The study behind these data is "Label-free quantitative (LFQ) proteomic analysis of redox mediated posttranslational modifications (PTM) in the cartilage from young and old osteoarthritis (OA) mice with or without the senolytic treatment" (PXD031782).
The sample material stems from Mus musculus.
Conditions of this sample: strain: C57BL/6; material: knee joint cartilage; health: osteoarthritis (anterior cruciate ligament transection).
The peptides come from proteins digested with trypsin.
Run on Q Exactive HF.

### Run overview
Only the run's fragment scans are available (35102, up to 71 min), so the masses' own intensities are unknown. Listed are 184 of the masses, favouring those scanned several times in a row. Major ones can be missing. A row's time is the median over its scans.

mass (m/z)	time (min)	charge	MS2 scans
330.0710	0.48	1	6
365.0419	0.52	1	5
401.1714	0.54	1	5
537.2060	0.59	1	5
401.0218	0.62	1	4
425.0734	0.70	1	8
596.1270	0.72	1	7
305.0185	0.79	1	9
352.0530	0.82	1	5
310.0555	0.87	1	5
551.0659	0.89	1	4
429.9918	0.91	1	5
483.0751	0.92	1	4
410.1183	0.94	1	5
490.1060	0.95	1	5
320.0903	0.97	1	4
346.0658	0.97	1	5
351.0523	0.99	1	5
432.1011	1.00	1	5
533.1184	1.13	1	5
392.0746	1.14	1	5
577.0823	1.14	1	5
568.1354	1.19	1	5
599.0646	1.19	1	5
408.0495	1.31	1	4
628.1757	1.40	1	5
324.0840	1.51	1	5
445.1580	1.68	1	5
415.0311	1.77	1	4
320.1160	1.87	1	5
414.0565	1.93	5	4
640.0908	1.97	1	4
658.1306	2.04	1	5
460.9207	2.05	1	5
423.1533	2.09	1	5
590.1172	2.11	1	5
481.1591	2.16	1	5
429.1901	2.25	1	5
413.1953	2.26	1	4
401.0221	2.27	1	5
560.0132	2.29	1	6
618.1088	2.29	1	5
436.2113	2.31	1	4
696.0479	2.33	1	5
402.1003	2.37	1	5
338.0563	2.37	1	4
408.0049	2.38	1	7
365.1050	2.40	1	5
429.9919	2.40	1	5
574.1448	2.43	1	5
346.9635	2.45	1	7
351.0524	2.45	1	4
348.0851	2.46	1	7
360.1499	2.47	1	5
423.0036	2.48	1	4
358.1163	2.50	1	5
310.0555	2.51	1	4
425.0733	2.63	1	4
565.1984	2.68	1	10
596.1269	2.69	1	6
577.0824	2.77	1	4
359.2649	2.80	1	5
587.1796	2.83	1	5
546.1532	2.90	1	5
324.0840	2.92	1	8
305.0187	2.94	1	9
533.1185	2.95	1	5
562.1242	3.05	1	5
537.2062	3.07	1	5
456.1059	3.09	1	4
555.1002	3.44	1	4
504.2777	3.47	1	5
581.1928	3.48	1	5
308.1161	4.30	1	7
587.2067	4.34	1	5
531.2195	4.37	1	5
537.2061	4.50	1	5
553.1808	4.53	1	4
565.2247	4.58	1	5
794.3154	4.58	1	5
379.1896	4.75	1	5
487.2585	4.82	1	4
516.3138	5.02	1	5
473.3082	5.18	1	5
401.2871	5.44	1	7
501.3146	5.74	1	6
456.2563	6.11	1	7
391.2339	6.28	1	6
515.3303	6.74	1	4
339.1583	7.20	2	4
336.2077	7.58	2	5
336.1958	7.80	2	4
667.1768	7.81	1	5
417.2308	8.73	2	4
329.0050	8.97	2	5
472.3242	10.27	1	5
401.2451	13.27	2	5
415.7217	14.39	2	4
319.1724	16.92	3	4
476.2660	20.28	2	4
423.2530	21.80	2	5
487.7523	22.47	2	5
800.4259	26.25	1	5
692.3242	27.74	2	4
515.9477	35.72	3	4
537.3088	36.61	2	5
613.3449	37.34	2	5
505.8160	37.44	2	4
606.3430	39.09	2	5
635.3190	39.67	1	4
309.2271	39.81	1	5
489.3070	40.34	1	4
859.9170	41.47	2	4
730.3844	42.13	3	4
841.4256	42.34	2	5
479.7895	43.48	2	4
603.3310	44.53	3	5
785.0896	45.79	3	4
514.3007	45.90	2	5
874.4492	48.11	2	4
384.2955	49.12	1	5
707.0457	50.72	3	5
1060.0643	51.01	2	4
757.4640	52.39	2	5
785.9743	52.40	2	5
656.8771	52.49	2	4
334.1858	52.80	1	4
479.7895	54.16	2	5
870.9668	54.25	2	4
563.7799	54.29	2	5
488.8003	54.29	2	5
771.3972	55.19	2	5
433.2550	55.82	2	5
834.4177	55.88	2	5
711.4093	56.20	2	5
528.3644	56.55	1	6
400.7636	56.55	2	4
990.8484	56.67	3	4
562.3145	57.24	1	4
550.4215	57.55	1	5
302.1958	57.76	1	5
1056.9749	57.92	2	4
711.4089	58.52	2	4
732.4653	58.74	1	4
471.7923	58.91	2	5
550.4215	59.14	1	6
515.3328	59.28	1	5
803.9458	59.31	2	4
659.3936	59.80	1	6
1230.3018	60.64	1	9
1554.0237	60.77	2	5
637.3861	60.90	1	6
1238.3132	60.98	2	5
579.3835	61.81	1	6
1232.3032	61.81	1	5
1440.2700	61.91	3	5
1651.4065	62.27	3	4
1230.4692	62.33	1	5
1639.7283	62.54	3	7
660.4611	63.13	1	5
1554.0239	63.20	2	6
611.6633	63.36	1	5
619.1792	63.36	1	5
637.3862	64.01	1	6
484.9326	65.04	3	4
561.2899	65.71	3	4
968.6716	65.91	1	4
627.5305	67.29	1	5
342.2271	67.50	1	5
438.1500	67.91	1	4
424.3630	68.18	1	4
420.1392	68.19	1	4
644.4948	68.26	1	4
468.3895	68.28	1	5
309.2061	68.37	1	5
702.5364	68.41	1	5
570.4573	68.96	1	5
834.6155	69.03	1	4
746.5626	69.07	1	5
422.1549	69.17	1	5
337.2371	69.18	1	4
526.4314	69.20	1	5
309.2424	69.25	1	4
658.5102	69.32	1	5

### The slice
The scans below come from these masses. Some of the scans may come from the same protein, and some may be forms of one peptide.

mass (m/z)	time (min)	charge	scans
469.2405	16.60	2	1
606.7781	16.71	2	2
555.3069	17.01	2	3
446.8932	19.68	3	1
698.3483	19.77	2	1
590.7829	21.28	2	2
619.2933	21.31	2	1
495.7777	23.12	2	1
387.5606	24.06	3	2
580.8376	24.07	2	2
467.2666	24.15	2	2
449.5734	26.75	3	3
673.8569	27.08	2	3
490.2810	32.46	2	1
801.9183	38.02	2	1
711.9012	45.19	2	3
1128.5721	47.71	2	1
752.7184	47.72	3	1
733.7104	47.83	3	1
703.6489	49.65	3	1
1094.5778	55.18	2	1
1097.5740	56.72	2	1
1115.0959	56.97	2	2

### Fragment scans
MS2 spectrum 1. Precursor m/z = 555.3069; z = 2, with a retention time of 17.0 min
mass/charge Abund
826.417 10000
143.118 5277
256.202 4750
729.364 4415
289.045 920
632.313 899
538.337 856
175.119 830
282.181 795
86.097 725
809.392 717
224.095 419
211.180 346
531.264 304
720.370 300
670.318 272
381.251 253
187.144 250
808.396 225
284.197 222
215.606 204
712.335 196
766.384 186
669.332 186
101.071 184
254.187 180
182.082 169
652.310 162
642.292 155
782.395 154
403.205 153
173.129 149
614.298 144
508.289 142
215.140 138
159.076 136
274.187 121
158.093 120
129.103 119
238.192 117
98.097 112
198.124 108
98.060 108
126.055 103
Peak annotations: 826.417: y7; 143.118: a1; 256.202: a2; 729.364: y6; 632.313: y5; 175.119: y1; 86.097: Imm-L/I; 809.392: y7-NH3; 531.264: y4; 381.251: b3; 284.197: b2; 712.335: y6-NH3; 101.071: Imm-Q; 652.310: int(PPTQNN); 403.205: y3; 614.298: y5-H2O; 158.093: y1-NH3
Leading candidate: (cam)-LLPPTQNNR (70%)

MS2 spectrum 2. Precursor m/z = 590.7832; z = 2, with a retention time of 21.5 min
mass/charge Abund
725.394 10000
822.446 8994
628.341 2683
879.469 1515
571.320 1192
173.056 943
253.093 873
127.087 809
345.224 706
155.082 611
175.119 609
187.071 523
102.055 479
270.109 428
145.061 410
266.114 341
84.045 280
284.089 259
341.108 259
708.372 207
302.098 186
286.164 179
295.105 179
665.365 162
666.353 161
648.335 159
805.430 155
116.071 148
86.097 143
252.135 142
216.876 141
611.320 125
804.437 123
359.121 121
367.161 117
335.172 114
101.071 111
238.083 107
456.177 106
Peak annotations: 725.394: y7; 822.446: y8; 628.341: y6; 879.469: y9; 571.320: y5; 173.056: b2; 127.087: int(GP-CO); 345.224: y3; 155.082: int(GP); 175.119: y1; 187.071: int(EG); 102.055: Imm-E; 145.061: a2; 84.045: Imm-E-H2O; 284.089: b3-H2O; 341.108: b4-H2O; 708.372: y7-NH3; 302.098: b3; 86.097: Imm-L/I; 252.135: int(GPP); 611.320: y6-NH3; 804.437: y8-H2O; 359.121: b4; 456.177: b5
Leading candidate: GDEGPPGPEGLR (99%)

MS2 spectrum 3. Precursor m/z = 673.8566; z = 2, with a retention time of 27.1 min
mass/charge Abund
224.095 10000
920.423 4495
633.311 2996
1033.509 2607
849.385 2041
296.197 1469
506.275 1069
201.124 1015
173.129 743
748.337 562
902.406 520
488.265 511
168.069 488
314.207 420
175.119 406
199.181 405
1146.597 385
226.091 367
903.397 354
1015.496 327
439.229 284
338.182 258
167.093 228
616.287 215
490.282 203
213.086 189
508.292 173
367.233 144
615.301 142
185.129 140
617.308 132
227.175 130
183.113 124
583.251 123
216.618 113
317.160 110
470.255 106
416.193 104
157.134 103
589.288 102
Peak annotations: 920.423: y7; 633.311: y4; 1033.509: y8; 849.385: y6; 296.197: b3-H2O; 201.124: b2; 173.129: a2; 748.337: y5; 902.406: y7-H2O; 314.207: b3; 175.119: y1; 199.181: int(II-CO); 1146.597: y9; 903.397: y7-NH3; 1015.496: y8-H2O; 439.229: y3; 338.182: y2; 616.287: y4-NH3; 615.301: y4-H2O; 185.129: int(IA); 227.175: int(II); 183.113: b2-H2O; 416.193: y6-H2O++; 157.134: int(IA-CO)
Leading candidate: LSIIATDH(cam)TYR (90%)

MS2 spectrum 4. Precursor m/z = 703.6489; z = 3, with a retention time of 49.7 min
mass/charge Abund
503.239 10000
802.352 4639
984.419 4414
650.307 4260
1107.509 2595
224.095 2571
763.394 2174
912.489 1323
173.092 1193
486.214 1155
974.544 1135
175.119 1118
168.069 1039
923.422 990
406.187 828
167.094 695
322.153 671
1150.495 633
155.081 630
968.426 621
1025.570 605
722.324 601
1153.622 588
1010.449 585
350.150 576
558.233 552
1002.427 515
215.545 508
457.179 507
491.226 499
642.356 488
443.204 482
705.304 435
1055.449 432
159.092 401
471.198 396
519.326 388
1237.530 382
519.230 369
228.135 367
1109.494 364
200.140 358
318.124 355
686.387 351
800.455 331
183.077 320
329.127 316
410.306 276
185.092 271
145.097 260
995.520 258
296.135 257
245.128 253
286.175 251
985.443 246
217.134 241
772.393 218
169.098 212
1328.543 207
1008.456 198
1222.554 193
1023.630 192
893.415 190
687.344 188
Peak annotations: 503.239: y4; 802.352: int(PFTH(cam)FD); 984.419: b8-H2O; 650.307: y5; 1107.509: y9; 763.394: y6; 173.092: a2; 486.214: y4-NH3; 175.119: y1; 923.422: y7; 406.187: y3; 722.324: b6-H2O; 1010.449: y8; 558.233: int(TH(cam)FD); 1002.427: b8; 443.204: int(FTH(cam)); 318.124: y2-NH3; 183.077: b2-H2O; 329.127: int(PAC(cam)); 185.092: int(PS); 296.135: int(TH(cam)); 245.128: int(PF); 217.134: int(PF-CO); 169.098: int(AP); 1328.543: b11-H2O
Leading candidate: EAPFTH(cam)FDPSC(cam)LFPAC(cam)R (40%); alternatively (cam)-EAPFTHFDPSC(cam)LFPAC(cam)R (30%)

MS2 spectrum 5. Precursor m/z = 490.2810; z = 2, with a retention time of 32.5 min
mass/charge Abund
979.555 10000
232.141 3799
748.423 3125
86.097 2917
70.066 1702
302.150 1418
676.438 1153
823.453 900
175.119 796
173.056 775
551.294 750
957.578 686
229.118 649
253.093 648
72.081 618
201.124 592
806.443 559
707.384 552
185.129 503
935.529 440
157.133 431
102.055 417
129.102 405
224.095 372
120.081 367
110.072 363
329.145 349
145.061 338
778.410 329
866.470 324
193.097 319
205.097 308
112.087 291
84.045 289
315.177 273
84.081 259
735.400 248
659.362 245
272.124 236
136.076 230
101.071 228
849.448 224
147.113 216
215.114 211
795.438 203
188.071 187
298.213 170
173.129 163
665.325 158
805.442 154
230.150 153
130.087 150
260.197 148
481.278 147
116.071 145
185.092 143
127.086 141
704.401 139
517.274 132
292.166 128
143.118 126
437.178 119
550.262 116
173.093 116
Peak annotations: 979.555: precursor; 232.141: y2; 748.423: b7; 86.097: Imm-L/I; 175.119: y1; 72.081: Imm-V; 185.129: b2; 157.133: a2; 778.410: y7-NH3; 866.470: y8; 112.087: Imm-R-NH3; 849.448: y8-NH3; 215.114: y2-NH3; 795.438: y7; 298.213: b3; 665.325: y6-NH3; 805.442: b8; 481.278: precursor-H2O++
Leading candidate: IALVITDGR with a sodium ion in place of a proton (+21.982 Da); the site is not settled (90%)

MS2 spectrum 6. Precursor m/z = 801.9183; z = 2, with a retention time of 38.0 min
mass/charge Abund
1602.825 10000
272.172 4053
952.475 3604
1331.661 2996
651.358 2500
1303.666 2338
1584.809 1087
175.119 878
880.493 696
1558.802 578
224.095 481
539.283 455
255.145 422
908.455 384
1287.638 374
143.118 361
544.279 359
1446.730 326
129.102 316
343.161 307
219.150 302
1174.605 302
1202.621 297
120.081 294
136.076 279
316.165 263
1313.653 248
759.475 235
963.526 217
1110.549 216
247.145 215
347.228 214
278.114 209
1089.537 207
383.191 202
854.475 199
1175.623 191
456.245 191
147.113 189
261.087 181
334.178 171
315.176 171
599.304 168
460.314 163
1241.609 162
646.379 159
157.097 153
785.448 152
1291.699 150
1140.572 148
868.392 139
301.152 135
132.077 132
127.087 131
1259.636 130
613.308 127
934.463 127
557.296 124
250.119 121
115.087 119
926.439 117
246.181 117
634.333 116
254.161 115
Peak annotations: 1602.825: precursor; 272.172: y2; 952.475: b9; 1331.661: b12; 651.358: y5; 1303.666: a12; 175.119: y1; 255.145: y2-NH3; 219.150: a2; 1202.621: b11; 120.081: Imm-F; 316.165: b3-H2O; 1313.653: b12-H2O; 247.145: b2; 1089.537: b10; 334.178: b3; 868.392: y7-NH3; 934.463: b9-H2O; 634.333: y5-NH3; 254.161: y2-H2O
Leading candidate: VFSVAITPDHLEPR, carrying a sodium ion in place of a proton (+21.982 Da) at an undetermined site (90%)

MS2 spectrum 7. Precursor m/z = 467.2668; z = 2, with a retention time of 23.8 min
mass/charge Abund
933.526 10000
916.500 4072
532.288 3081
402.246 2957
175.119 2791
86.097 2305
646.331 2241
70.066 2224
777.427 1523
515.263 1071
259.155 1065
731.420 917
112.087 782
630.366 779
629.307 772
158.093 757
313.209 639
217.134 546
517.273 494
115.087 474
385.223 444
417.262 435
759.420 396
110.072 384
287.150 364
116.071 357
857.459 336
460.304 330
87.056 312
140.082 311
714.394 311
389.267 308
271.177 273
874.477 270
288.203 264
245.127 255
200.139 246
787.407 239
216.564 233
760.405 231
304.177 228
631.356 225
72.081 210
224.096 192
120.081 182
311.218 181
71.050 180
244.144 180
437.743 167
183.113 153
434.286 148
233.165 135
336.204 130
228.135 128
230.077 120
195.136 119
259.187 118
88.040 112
Peak annotations: 933.526: precursor; 532.288: b4; 402.246: y3; 175.119: y1; 86.097: Imm-L/I; 646.331: b5; 777.427: y6; 515.263: b4-NH3; 731.420: a6; 112.087: Imm-R-NH3; 629.307: b5-NH3; 158.093: y1-NH3; 517.273: y4; 385.223: y3-NH3; 417.262: b3; 759.420: b6; 287.150: b2-NH3; 87.056: Imm-N; 389.267: a3; 271.177: y2-NH3; 288.203: y2; 200.139: int(NL-CO); 760.405: y6-NH3; 304.177: b2; 120.081: Imm-F; 228.135: int(NL); 230.077: int(DN); 88.040: Imm-D
Leading candidate: RFIDNLR (99%)

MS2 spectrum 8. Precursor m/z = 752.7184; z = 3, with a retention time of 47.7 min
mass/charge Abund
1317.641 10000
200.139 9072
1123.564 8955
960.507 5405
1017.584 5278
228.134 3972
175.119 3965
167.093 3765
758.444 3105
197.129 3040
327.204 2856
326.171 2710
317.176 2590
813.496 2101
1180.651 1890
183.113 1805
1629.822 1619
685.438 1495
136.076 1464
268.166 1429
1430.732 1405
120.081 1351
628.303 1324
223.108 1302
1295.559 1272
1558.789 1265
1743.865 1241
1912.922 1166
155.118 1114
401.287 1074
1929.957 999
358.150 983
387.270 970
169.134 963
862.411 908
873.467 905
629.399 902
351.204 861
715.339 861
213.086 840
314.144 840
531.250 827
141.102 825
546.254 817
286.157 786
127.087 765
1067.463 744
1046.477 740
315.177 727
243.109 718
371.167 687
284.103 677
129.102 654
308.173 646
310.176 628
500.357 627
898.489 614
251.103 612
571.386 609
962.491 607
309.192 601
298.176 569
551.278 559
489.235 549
Peak annotations: 1317.641: y10; 200.139: a2; 1123.564: y9; 960.507: y8; 228.134: b2; 175.119: y1; 758.444: y6; 327.204: b3; 1629.822: y14; 136.076: Imm-Y; 1430.732: y11; 223.108: int(YS-CO); 1558.789: y13; 1743.865: y15; 1912.922: y16-NH3; 401.287: y3; 1929.957: y16; 358.150: int(H(cam)Y); 873.467: y7; 629.399: y5; 314.144: int(NAGA); 286.157: int(VW); 243.109: int(NAG); 308.173: int(LH(cam)); 310.176: b3-NH3; 251.103: int(YS); 309.192: b3-H2O
Leading candidate: NLVWNAGALH(cam)YSDEVEIIR (90%)

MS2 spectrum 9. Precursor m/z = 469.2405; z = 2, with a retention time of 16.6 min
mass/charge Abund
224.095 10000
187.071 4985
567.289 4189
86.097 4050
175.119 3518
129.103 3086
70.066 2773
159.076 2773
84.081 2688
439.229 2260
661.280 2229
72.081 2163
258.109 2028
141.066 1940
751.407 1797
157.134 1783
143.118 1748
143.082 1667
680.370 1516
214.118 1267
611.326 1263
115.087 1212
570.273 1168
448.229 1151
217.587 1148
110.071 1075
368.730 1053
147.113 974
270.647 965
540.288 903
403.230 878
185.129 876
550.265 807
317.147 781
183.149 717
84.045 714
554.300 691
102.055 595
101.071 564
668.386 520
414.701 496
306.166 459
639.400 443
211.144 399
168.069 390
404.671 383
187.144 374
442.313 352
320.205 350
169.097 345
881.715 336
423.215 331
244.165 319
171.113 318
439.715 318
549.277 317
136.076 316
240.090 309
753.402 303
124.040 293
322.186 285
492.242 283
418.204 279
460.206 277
Peak annotations: 187.071: b2; 567.289: y4; 86.097: Imm-L/I; 175.119: y1; 159.076: a2; 439.229: y3; 258.109: b3; 751.407: y6; 680.370: y5; 550.265: y4-NH3; 84.045: Imm-E-H2O; 102.055: Imm-E; 101.071: Imm-Q; 549.277: y4-H2O; 136.076: Imm-Y
Leading candidate: GEALQYTR (98%)

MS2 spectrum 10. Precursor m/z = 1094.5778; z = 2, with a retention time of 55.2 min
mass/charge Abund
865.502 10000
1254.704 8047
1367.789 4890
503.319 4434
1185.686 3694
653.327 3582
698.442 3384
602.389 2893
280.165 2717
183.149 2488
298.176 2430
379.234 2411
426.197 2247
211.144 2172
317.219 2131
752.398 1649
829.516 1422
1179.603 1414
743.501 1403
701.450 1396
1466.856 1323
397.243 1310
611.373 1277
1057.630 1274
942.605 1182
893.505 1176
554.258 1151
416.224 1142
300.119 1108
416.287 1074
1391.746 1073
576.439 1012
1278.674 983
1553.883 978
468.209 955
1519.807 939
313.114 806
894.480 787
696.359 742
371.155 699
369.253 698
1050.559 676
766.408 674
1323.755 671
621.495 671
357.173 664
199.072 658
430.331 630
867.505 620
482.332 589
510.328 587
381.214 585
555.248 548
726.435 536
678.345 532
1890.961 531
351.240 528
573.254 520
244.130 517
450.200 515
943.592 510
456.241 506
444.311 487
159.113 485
Peak annotations: none
Leading candidate: unknown

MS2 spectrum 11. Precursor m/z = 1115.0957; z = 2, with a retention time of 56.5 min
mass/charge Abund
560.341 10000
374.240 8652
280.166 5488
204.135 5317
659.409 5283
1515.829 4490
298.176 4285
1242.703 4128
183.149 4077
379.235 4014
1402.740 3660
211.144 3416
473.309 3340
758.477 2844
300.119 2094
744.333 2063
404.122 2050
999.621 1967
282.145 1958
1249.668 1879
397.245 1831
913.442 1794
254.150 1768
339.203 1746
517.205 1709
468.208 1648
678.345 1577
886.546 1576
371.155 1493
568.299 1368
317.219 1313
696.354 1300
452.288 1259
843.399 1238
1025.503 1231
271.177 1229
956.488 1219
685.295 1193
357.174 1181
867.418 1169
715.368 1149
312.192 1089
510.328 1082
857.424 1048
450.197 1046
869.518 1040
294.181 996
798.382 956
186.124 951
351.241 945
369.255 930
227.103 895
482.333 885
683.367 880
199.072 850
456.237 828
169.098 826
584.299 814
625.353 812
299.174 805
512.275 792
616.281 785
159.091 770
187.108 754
Peak annotations: none
Leading candidate: not identified

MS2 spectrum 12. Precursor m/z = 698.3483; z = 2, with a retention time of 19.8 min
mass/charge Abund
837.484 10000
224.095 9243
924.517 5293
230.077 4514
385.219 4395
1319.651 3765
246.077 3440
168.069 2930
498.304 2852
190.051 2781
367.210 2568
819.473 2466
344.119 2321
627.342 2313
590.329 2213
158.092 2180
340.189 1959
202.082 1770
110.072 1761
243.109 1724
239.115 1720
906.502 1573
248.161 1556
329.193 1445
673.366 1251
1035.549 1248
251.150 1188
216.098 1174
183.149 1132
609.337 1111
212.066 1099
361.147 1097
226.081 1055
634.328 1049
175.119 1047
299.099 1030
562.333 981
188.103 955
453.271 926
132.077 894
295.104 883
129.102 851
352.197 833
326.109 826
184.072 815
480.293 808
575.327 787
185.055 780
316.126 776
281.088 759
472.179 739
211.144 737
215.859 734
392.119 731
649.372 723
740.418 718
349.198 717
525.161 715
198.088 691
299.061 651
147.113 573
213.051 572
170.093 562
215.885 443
Peak annotations: 837.484: y7; 924.517: y8; 230.077: b2; 385.219: y3; 498.304: y4; 367.210: y3-H2O; 819.473: y7-H2O; 344.119: b3; 627.342: y5; 590.329: int(PIELH); 340.189: int(PIE); 202.082: a2; 110.072: Imm-H; 243.109: int(NQ); 239.115: int(HT); 906.502: y8-H2O; 248.161: y2; 1035.549: y9-NH3; 251.150: int(LH); 216.098: int(QS); 183.149: int(PI-CO); 609.337: y5-H2O; 212.066: b2-H2O; 188.103: int(QS-CO); 453.271: int(PIEL); 129.102: y1-H2O; 352.197: int(LHT); 326.109: b3-H2O; 480.293: y4-H2O; 316.126: a3; 472.179: b4; 211.144: int(PI); 198.088: int(QS-H2O); 147.113: y1
Leading candidate: (cam)-GDNQSPIELHTK (70%)

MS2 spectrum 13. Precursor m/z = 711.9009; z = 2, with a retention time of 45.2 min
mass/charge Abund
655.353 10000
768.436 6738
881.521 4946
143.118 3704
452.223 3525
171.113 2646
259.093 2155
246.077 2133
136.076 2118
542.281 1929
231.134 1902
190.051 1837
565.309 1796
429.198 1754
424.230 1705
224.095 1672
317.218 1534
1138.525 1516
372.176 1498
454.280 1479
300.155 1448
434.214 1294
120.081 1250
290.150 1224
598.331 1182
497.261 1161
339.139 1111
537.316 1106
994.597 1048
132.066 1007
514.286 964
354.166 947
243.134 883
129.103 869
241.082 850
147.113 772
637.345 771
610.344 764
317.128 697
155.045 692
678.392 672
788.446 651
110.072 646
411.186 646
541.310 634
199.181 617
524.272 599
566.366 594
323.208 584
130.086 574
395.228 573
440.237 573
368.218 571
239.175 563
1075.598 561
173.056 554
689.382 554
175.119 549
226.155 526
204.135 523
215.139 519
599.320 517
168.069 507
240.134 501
Peak annotations: none
Leading candidate: not identified

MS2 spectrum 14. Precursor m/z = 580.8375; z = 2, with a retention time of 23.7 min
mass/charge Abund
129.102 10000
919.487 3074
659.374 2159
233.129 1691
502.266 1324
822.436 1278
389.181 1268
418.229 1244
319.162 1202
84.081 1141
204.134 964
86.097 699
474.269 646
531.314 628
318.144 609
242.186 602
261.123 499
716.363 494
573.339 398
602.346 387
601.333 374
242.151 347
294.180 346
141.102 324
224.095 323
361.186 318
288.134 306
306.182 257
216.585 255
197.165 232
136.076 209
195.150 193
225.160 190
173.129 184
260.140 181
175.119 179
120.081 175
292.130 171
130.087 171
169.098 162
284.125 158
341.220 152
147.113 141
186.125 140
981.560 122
Peak annotations: 129.102: y1-H2O; 919.487: y8; 659.374: y6; 502.266: int(PYGAL); 822.436: y7; 389.181: int(PYGA); 418.229: y3; 319.162: y2; 84.081: Imm-K-NH3; 86.097: Imm-L/I; 531.314: y4; 318.144: int(PYG); 242.186: b2; 602.346: y5; 601.333: int(PYGALV); 242.151: int(GAL); 136.076: Imm-Y; 225.160: b2-NH3; 292.130: int(YGA); 130.087: y1-NH3; 341.220: int(GALV); 147.113: y1
Leading candidate: LKPYGALVD(cam)K (75%)

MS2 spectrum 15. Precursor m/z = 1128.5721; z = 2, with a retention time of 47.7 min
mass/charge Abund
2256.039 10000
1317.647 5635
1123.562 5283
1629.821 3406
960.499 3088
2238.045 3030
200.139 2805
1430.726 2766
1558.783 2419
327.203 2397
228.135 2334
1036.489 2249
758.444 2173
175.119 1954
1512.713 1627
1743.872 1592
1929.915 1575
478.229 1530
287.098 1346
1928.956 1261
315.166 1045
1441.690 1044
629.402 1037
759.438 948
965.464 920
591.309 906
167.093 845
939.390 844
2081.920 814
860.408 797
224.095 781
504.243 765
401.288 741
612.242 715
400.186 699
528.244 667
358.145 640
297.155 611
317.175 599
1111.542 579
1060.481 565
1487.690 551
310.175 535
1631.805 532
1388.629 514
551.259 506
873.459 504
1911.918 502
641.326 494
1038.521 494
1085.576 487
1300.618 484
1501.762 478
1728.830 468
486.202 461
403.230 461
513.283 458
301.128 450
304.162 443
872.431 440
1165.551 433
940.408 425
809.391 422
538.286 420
Same neutral mass as scan 8, in a different charge state and at about the same time. Recurring here: that scan's y7, y8, y9, y10, y11, y13, y14 and y15.
Peak annotations: 1317.647: y10; 1123.562: y9; 1629.821: y14; 960.499: y8; 200.139: a2; 1430.726: y11; 1558.783: y13; 327.203: b3; 228.135: b2; 758.444: y6; 175.119: y1; 1743.872: y15; 629.402: y5; 965.464: y16++; 401.288: y3; 310.175: b3-NH3; 873.459: y7; 1911.918: y16-H2O; 1300.618: y10-NH3; 1501.762: y12; 513.283: b4; 301.128: int(WN); 872.431: y15++; 809.391: b8-NH3
Leading candidate: NLVWNAGALH(cam)YSDEVEIIR (90%)

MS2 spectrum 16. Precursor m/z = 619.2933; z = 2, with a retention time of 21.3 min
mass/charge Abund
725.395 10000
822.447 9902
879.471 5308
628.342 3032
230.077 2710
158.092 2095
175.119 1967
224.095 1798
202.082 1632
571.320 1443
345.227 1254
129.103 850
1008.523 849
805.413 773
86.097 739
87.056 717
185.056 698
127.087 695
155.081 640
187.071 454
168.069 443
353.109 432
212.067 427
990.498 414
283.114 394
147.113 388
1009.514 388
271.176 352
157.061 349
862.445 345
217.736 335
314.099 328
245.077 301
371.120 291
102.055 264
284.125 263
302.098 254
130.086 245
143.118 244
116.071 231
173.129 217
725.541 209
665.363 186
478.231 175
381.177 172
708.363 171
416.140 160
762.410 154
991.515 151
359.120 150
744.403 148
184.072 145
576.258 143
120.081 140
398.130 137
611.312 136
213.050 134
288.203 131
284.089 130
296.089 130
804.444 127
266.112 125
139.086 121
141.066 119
Against scan 2, this peptide measures about 57.02 Da heavier. Shared peaks include that scan's y1, y3, y5, y6, y7, y8 and y9. Shifted by that mass: scan 2's b2 to 230.077, b3 to 359.120, b4 to 416.140.
Peak annotations: 725.395: y7; 822.447: y8; 879.471: y9; 628.342: y6; 230.077: b2; 158.092: y1-NH3; 175.119: y1; 202.082: a2; 571.320: y5; 345.227: y3; 86.097: Imm-L/I; 87.056: a1; 127.087: int(GP-CO); 155.081: int(GP); 187.071: int(EG); 212.067: b2-H2O; 990.498: y10-H2O; 271.176: y2-NH3; 862.445: y9-NH3; 245.077: int(DE); 102.055: Imm-E; 284.125: int(EGP); 302.098: int(DEG); 478.231: int(PPGPE); 381.177: int(EGPP); 708.363: y7-NH3; 416.140: b4; 359.120: b3; 398.130: b4-H2O; 611.312: y6-NH3; 288.203: y2; 284.089: int(DEG-H2O); 804.444: y8-H2O; 266.112: int(EGP-H2O)
Leading candidate: (cam)-GDEGPPGPEGLR (70%)

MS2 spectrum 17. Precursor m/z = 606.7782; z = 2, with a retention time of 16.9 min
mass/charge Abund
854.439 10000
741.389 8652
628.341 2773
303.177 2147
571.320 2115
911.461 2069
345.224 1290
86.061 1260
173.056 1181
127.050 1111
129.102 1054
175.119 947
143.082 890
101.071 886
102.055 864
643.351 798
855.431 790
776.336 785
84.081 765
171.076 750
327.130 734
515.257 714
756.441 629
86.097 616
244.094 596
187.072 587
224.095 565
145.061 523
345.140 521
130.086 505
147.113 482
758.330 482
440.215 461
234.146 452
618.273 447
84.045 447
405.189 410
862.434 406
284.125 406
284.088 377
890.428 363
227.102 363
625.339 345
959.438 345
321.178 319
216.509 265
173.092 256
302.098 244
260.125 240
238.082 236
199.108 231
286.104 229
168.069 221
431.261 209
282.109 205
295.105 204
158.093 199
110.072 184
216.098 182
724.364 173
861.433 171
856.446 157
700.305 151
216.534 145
Against scan 2, the neutral mass is about 31.99 Da heavier. The peaks in common include scan 2's b2, b3, y1, y3, y5 and y6. Shifted by that mass: that scan's y8 to 854.439, y9 to 911.461.
Peak annotations: 854.439: y8; 741.389: y7; 628.341: y6; 571.320: y5; 911.461: y9; 345.224: y3; 173.056: b2; 175.119: y1; 143.082: int(GP(ox)-CO); 102.055: Imm-E; 171.076: int(GP(ox)); 86.097: Imm-L/I; 187.072: int(EG); 145.061: a2; 84.045: Imm-E-H2O; 284.125: int(GP(ox)P(ox)); 284.088: b3-H2O; 227.102: int(P(ox)P(ox)); 302.098: b3; 199.108: int(P(ox)P(ox)-CO); 158.093: y1-NH3; 724.364: y7-NH3
Leading candidate: GDEGP(ox)P(ox)GPEGLR (90%)

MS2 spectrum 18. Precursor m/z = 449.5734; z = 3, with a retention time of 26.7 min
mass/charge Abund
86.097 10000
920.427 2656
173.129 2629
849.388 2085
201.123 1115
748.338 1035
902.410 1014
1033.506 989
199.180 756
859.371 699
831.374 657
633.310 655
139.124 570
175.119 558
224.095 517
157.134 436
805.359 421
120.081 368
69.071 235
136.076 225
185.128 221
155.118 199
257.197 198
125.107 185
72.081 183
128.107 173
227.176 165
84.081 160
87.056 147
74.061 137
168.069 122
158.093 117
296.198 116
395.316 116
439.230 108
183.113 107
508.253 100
The same neutral mass as scan 3, at another charge and at about the same time. Shared peaks include scan 3's b2, y1, y3, y4, y5, y6, y7 and y8.
Peak annotations: 86.097: Imm-L/I; 920.427: y7; 173.129: a2; 849.388: y6; 201.123: b2; 748.338: y5; 902.410: y7-H2O; 1033.506: y8; 199.180: int(II-CO); 831.374: y6-H2O; 633.310: y4; 175.119: y1; 157.134: int(IA-CO); 136.076: Imm-Y; 185.128: int(IA); 227.176: int(II); 74.061: Imm-T; 158.093: y1-NH3; 296.198: b3-H2O; 439.230: y3; 183.113: b2-H2O; 508.253: y8-H2O++
Leading candidate: LSIIATDH(cam)TYR (75%)

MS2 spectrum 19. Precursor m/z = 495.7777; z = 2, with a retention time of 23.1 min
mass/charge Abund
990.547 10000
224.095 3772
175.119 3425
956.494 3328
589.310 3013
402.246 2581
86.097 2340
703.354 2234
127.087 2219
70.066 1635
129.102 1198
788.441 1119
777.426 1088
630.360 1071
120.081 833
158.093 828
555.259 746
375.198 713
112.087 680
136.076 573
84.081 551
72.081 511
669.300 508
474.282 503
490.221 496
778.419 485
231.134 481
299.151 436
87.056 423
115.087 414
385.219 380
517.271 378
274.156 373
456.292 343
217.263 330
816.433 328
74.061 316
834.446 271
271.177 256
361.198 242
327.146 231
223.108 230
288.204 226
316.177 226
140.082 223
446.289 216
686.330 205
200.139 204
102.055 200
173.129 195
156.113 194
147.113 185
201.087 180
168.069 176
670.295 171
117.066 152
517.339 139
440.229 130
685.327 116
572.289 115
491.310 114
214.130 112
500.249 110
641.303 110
Compared with scan 7, this peptide measures about 57.02 Da heavier. Recurring here: scan 7's y1, y2, y3, y4 and y6. Shifted by that mass: that scan's b2 to 361.198, b3 to 474.282, b4 to 589.310, b5 to 703.354, b6 to 816.433.
Peak annotations: 990.547: precursor; 175.119: y1; 589.310: b4; 402.246: y3; 86.097: Imm-L/I; 703.354: b5; 788.441: a6; 777.426: y6; 630.360: y5; 120.081: Imm-F; 158.093: y1-NH3; 112.087: Imm-R-NH3; 474.282: b3; 87.056: Imm-N; 385.219: y3-NH3; 517.271: y4; 816.433: b6; 271.177: y2-NH3; 361.198: b2; 288.204: y2; 446.289: a3; 686.330: b5-NH3; 572.289: b4-NH3; 214.130: b1; 500.249: y4-NH3
Leading candidate: (cam)-RFIDNLR (80%)

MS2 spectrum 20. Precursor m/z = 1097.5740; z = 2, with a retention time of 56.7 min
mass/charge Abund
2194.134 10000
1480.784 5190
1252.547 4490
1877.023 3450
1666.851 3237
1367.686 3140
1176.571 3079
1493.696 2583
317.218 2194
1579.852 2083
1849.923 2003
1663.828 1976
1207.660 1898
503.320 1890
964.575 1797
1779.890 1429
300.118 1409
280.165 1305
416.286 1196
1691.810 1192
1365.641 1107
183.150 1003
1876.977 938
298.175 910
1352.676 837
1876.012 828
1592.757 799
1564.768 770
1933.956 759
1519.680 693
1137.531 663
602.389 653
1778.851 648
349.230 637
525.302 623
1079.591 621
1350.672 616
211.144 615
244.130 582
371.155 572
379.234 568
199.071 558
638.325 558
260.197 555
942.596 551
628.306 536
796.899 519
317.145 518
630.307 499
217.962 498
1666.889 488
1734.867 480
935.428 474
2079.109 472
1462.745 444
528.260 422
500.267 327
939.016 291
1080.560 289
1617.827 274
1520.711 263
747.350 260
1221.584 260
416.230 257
Peak annotations: 2194.134: precursor; 1480.784: y14; 1252.547: b12; 1877.023: y18; 1367.686: y13; 1493.696: b14; 317.218: y3; 1579.852: y15; 1663.828: a16; 1207.660: y12; 503.320: y5; 300.118: b3-H2O; 280.165: int(PLS-H2O); 416.286: y4; 1691.810: b16; 1365.641: b13; 183.150: int(PL-CO); 298.175: int(PLS); 1592.757: b15; 1564.768: a15; 602.389: y6; 1778.851: b17; 1079.591: y10; 1350.672: y13-NH3; 211.144: int(PL); 244.130: int(SVG); 199.071: b2-H2O; 260.197: y2; 942.596: y9; 1666.889: y16; 2079.109: y20; 1462.745: y14-H2O; 528.260: b5; 500.267: a5; 939.016: y18++
Leading candidate: DTTPLSVLC(cam)GADIQVVSVGIK, carrying a sodium ion in place of a proton (+21.982 Da) at an undetermined site (90%)

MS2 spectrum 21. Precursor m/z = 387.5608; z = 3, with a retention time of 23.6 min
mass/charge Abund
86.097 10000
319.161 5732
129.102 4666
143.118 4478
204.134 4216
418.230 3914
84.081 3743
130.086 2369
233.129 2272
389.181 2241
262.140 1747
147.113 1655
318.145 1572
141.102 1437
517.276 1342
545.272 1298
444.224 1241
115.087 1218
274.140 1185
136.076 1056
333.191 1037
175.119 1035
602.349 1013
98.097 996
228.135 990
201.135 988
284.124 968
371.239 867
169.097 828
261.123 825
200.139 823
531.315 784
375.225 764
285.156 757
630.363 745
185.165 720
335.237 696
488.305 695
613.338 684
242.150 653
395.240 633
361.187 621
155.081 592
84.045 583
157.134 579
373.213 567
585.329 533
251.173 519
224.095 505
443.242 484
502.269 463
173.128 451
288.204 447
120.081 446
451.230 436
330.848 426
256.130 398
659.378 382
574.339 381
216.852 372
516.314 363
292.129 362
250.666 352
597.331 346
Peak annotations: 86.097: Imm-L/I; 319.161: y2; 129.102: y1-H2O; 418.230: y3; 84.081: Imm-K-NH3; 130.086: y1-NH3; 389.181: int(PYGA); 147.113: y1; 318.145: int(PYG); 136.076: Imm-Y; 602.349: y5; 531.315: y4; 630.363: b6; 613.338: b6-NH3; 242.150: int(GAL); 585.329: y5-NH3; 502.269: int(PYGAL); 659.378: y6; 292.129: int(YGA)
Leading candidate: LKPYGALVD(cam)K (75%)

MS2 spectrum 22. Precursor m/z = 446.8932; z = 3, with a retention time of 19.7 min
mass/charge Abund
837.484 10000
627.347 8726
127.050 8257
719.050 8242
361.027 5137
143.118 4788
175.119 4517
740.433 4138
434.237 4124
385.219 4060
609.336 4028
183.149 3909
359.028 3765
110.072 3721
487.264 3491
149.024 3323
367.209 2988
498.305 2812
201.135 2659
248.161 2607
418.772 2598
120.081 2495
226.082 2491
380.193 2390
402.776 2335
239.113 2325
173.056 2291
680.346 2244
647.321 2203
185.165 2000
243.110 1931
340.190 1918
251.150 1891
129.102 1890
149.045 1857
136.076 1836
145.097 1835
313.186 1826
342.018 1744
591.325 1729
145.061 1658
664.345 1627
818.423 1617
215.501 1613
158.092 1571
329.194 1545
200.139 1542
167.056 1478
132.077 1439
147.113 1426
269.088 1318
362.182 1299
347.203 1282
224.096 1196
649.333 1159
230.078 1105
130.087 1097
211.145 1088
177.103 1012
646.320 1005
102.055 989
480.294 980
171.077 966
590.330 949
Peak annotations: 837.484: y7; 627.347: y5; 740.433: y6; 385.219: y3; 609.336: y5-H2O; 110.072: Imm-H; 367.209: y3-H2O; 498.305: y4; 248.161: y2; 380.193: int(ELH); 173.056: b2; 129.102: y1-H2O; 145.061: a2; 147.113: y1; 269.088: b3-H2O; 362.182: int(ELH-H2O); 130.087: y1-NH3; 102.055: Imm-E; 480.294: y4-H2O; 590.330: int(PIELH)
Leading candidate: GDNQSPIELHTK (99%)

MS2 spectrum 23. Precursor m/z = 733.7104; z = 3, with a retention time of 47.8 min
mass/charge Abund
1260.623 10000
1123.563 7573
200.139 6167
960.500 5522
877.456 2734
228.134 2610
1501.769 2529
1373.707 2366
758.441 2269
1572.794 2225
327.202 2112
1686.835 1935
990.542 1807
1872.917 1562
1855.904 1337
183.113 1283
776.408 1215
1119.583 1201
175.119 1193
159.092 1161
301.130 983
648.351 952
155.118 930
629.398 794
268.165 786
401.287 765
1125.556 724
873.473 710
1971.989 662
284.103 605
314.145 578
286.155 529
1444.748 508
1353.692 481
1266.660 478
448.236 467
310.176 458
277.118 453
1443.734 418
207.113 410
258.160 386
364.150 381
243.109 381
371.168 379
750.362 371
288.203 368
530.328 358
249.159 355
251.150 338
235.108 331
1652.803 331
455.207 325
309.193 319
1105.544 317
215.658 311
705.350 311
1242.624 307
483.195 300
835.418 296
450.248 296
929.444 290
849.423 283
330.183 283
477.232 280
Against scan 15, the neutral mass is about 57.02 Da lighter. Shared peaks include that scan's b3, y1, y3, y5, y6, y7, y8 and y9. Shifted by that mass: scan 15's y10 to 1260.623, y11 to 1373.707, y12 to 1444.748, y13 to 1501.769, y14 to 1572.794.
Peak annotations: 1260.623: y10; 1123.563: y9; 200.139: a2; 960.500: y8; 228.134: b2; 1501.769: y13; 1373.707: y11; 758.441: y6; 1572.794: y14; 327.202: b3; 1686.835: y15; 1872.917: y16; 1855.904: y16-NH3; 175.119: y1; 159.092: Imm-W; 301.130: int(WN); 629.398: y5; 401.287: y3; 873.473: y7; 1971.989: y17; 314.145: int(NAGA); 286.155: int(VW); 1444.748: y12; 310.176: b3-NH3; 258.160: int(VW-CO); 243.109: int(NAG); 288.203: y2; 530.328: y4; 251.150: int(LH); 309.193: b3-H2O; 1105.544: y9-H2O
Leading candidate: NLVWNAGALHYSDEVEIIR (99%)
Likely co-fragmented peptide: ISFELTQSIC(cam)LR (2+, m/z 733.89): 448.236: y3; 477.232: b4; 648.351: y5; 776.408: y6; 877.456: y7; 990.542: y8; 1119.583: y9; 1353.692: y11

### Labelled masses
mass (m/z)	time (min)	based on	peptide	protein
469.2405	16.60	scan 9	GEALQYTR	Col6a1
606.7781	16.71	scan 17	GDEGP(ox)P(ox)GPEGLR	Col6a1
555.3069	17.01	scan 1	(cam)-LLPPTQNNR (uncertain)	Col6a1, if the peptide is right
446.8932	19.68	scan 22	GDNQSPIELHTK	Ca3
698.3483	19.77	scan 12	(cam)-GDNQSPIELHTK (uncertain)	Ca3, if the peptide is right
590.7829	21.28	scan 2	GDEGPPGPEGLR	Col6a1
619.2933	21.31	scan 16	(cam)-GDEGPPGPEGLR (uncertain)	Col6a1, if the peptide is right
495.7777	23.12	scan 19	(cam)-RFIDNLR (uncertain)	Col6a1, if the peptide is right
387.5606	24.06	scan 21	LKPYGALVD(cam)K (uncertain)	Col6a1, if the peptide is right
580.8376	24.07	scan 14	LKPYGALVD(cam)K (uncertain)	Col6a1, if the peptide is right
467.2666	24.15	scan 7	RFIDNLR	Col6a1
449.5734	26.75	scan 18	LSIIATDH(cam)TYR (uncertain)	Col6a1, if the peptide is right
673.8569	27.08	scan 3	LSIIATDH(cam)TYR	Col6a1
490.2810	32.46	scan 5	IALVITDGR and a sodium ion in place of a proton (+21.982 Da), position not fixed by the fragments	Col6a1
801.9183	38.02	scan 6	VFSVAITPDHLEPR, carrying a sodium ion in place of a proton (+21.982 Da) at an undetermined site	Col6a1
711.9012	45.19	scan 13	unknown	-
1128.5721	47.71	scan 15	NLVWNAGALH(cam)YSDEVEIIR	Col6a1
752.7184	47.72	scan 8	NLVWNAGALH(cam)YSDEVEIIR	Col6a1
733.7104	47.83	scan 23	NLVWNAGALHYSDEVEIIR	Col6a1
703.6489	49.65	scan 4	EAPFTH(cam)FDPSC(cam)LFPAC(cam)R (only a guess)	Ca3, if the peptide is right
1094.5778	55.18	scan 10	unknown	-
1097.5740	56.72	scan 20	DTTPLSVLC(cam)GADIQVVSVGIK with a sodium ion in place of a proton (+21.982 Da); the site is not settled	Col6a1
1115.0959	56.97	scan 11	unknown	-

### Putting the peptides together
- Scans 2, 3, 5, 6, 7, 8, 9, 15, 17, 20 and 23: 8 peptides of Collagen alpha-1(VI) chain (Col6a1, Q04857). These scans cover residues 67-73, 82-100, 185-209, 478-489, 703-710, 722-730 and 736-756 of its 1025 residues. Scans 1, 14, 16, 18, 19 and 21 may belong here too.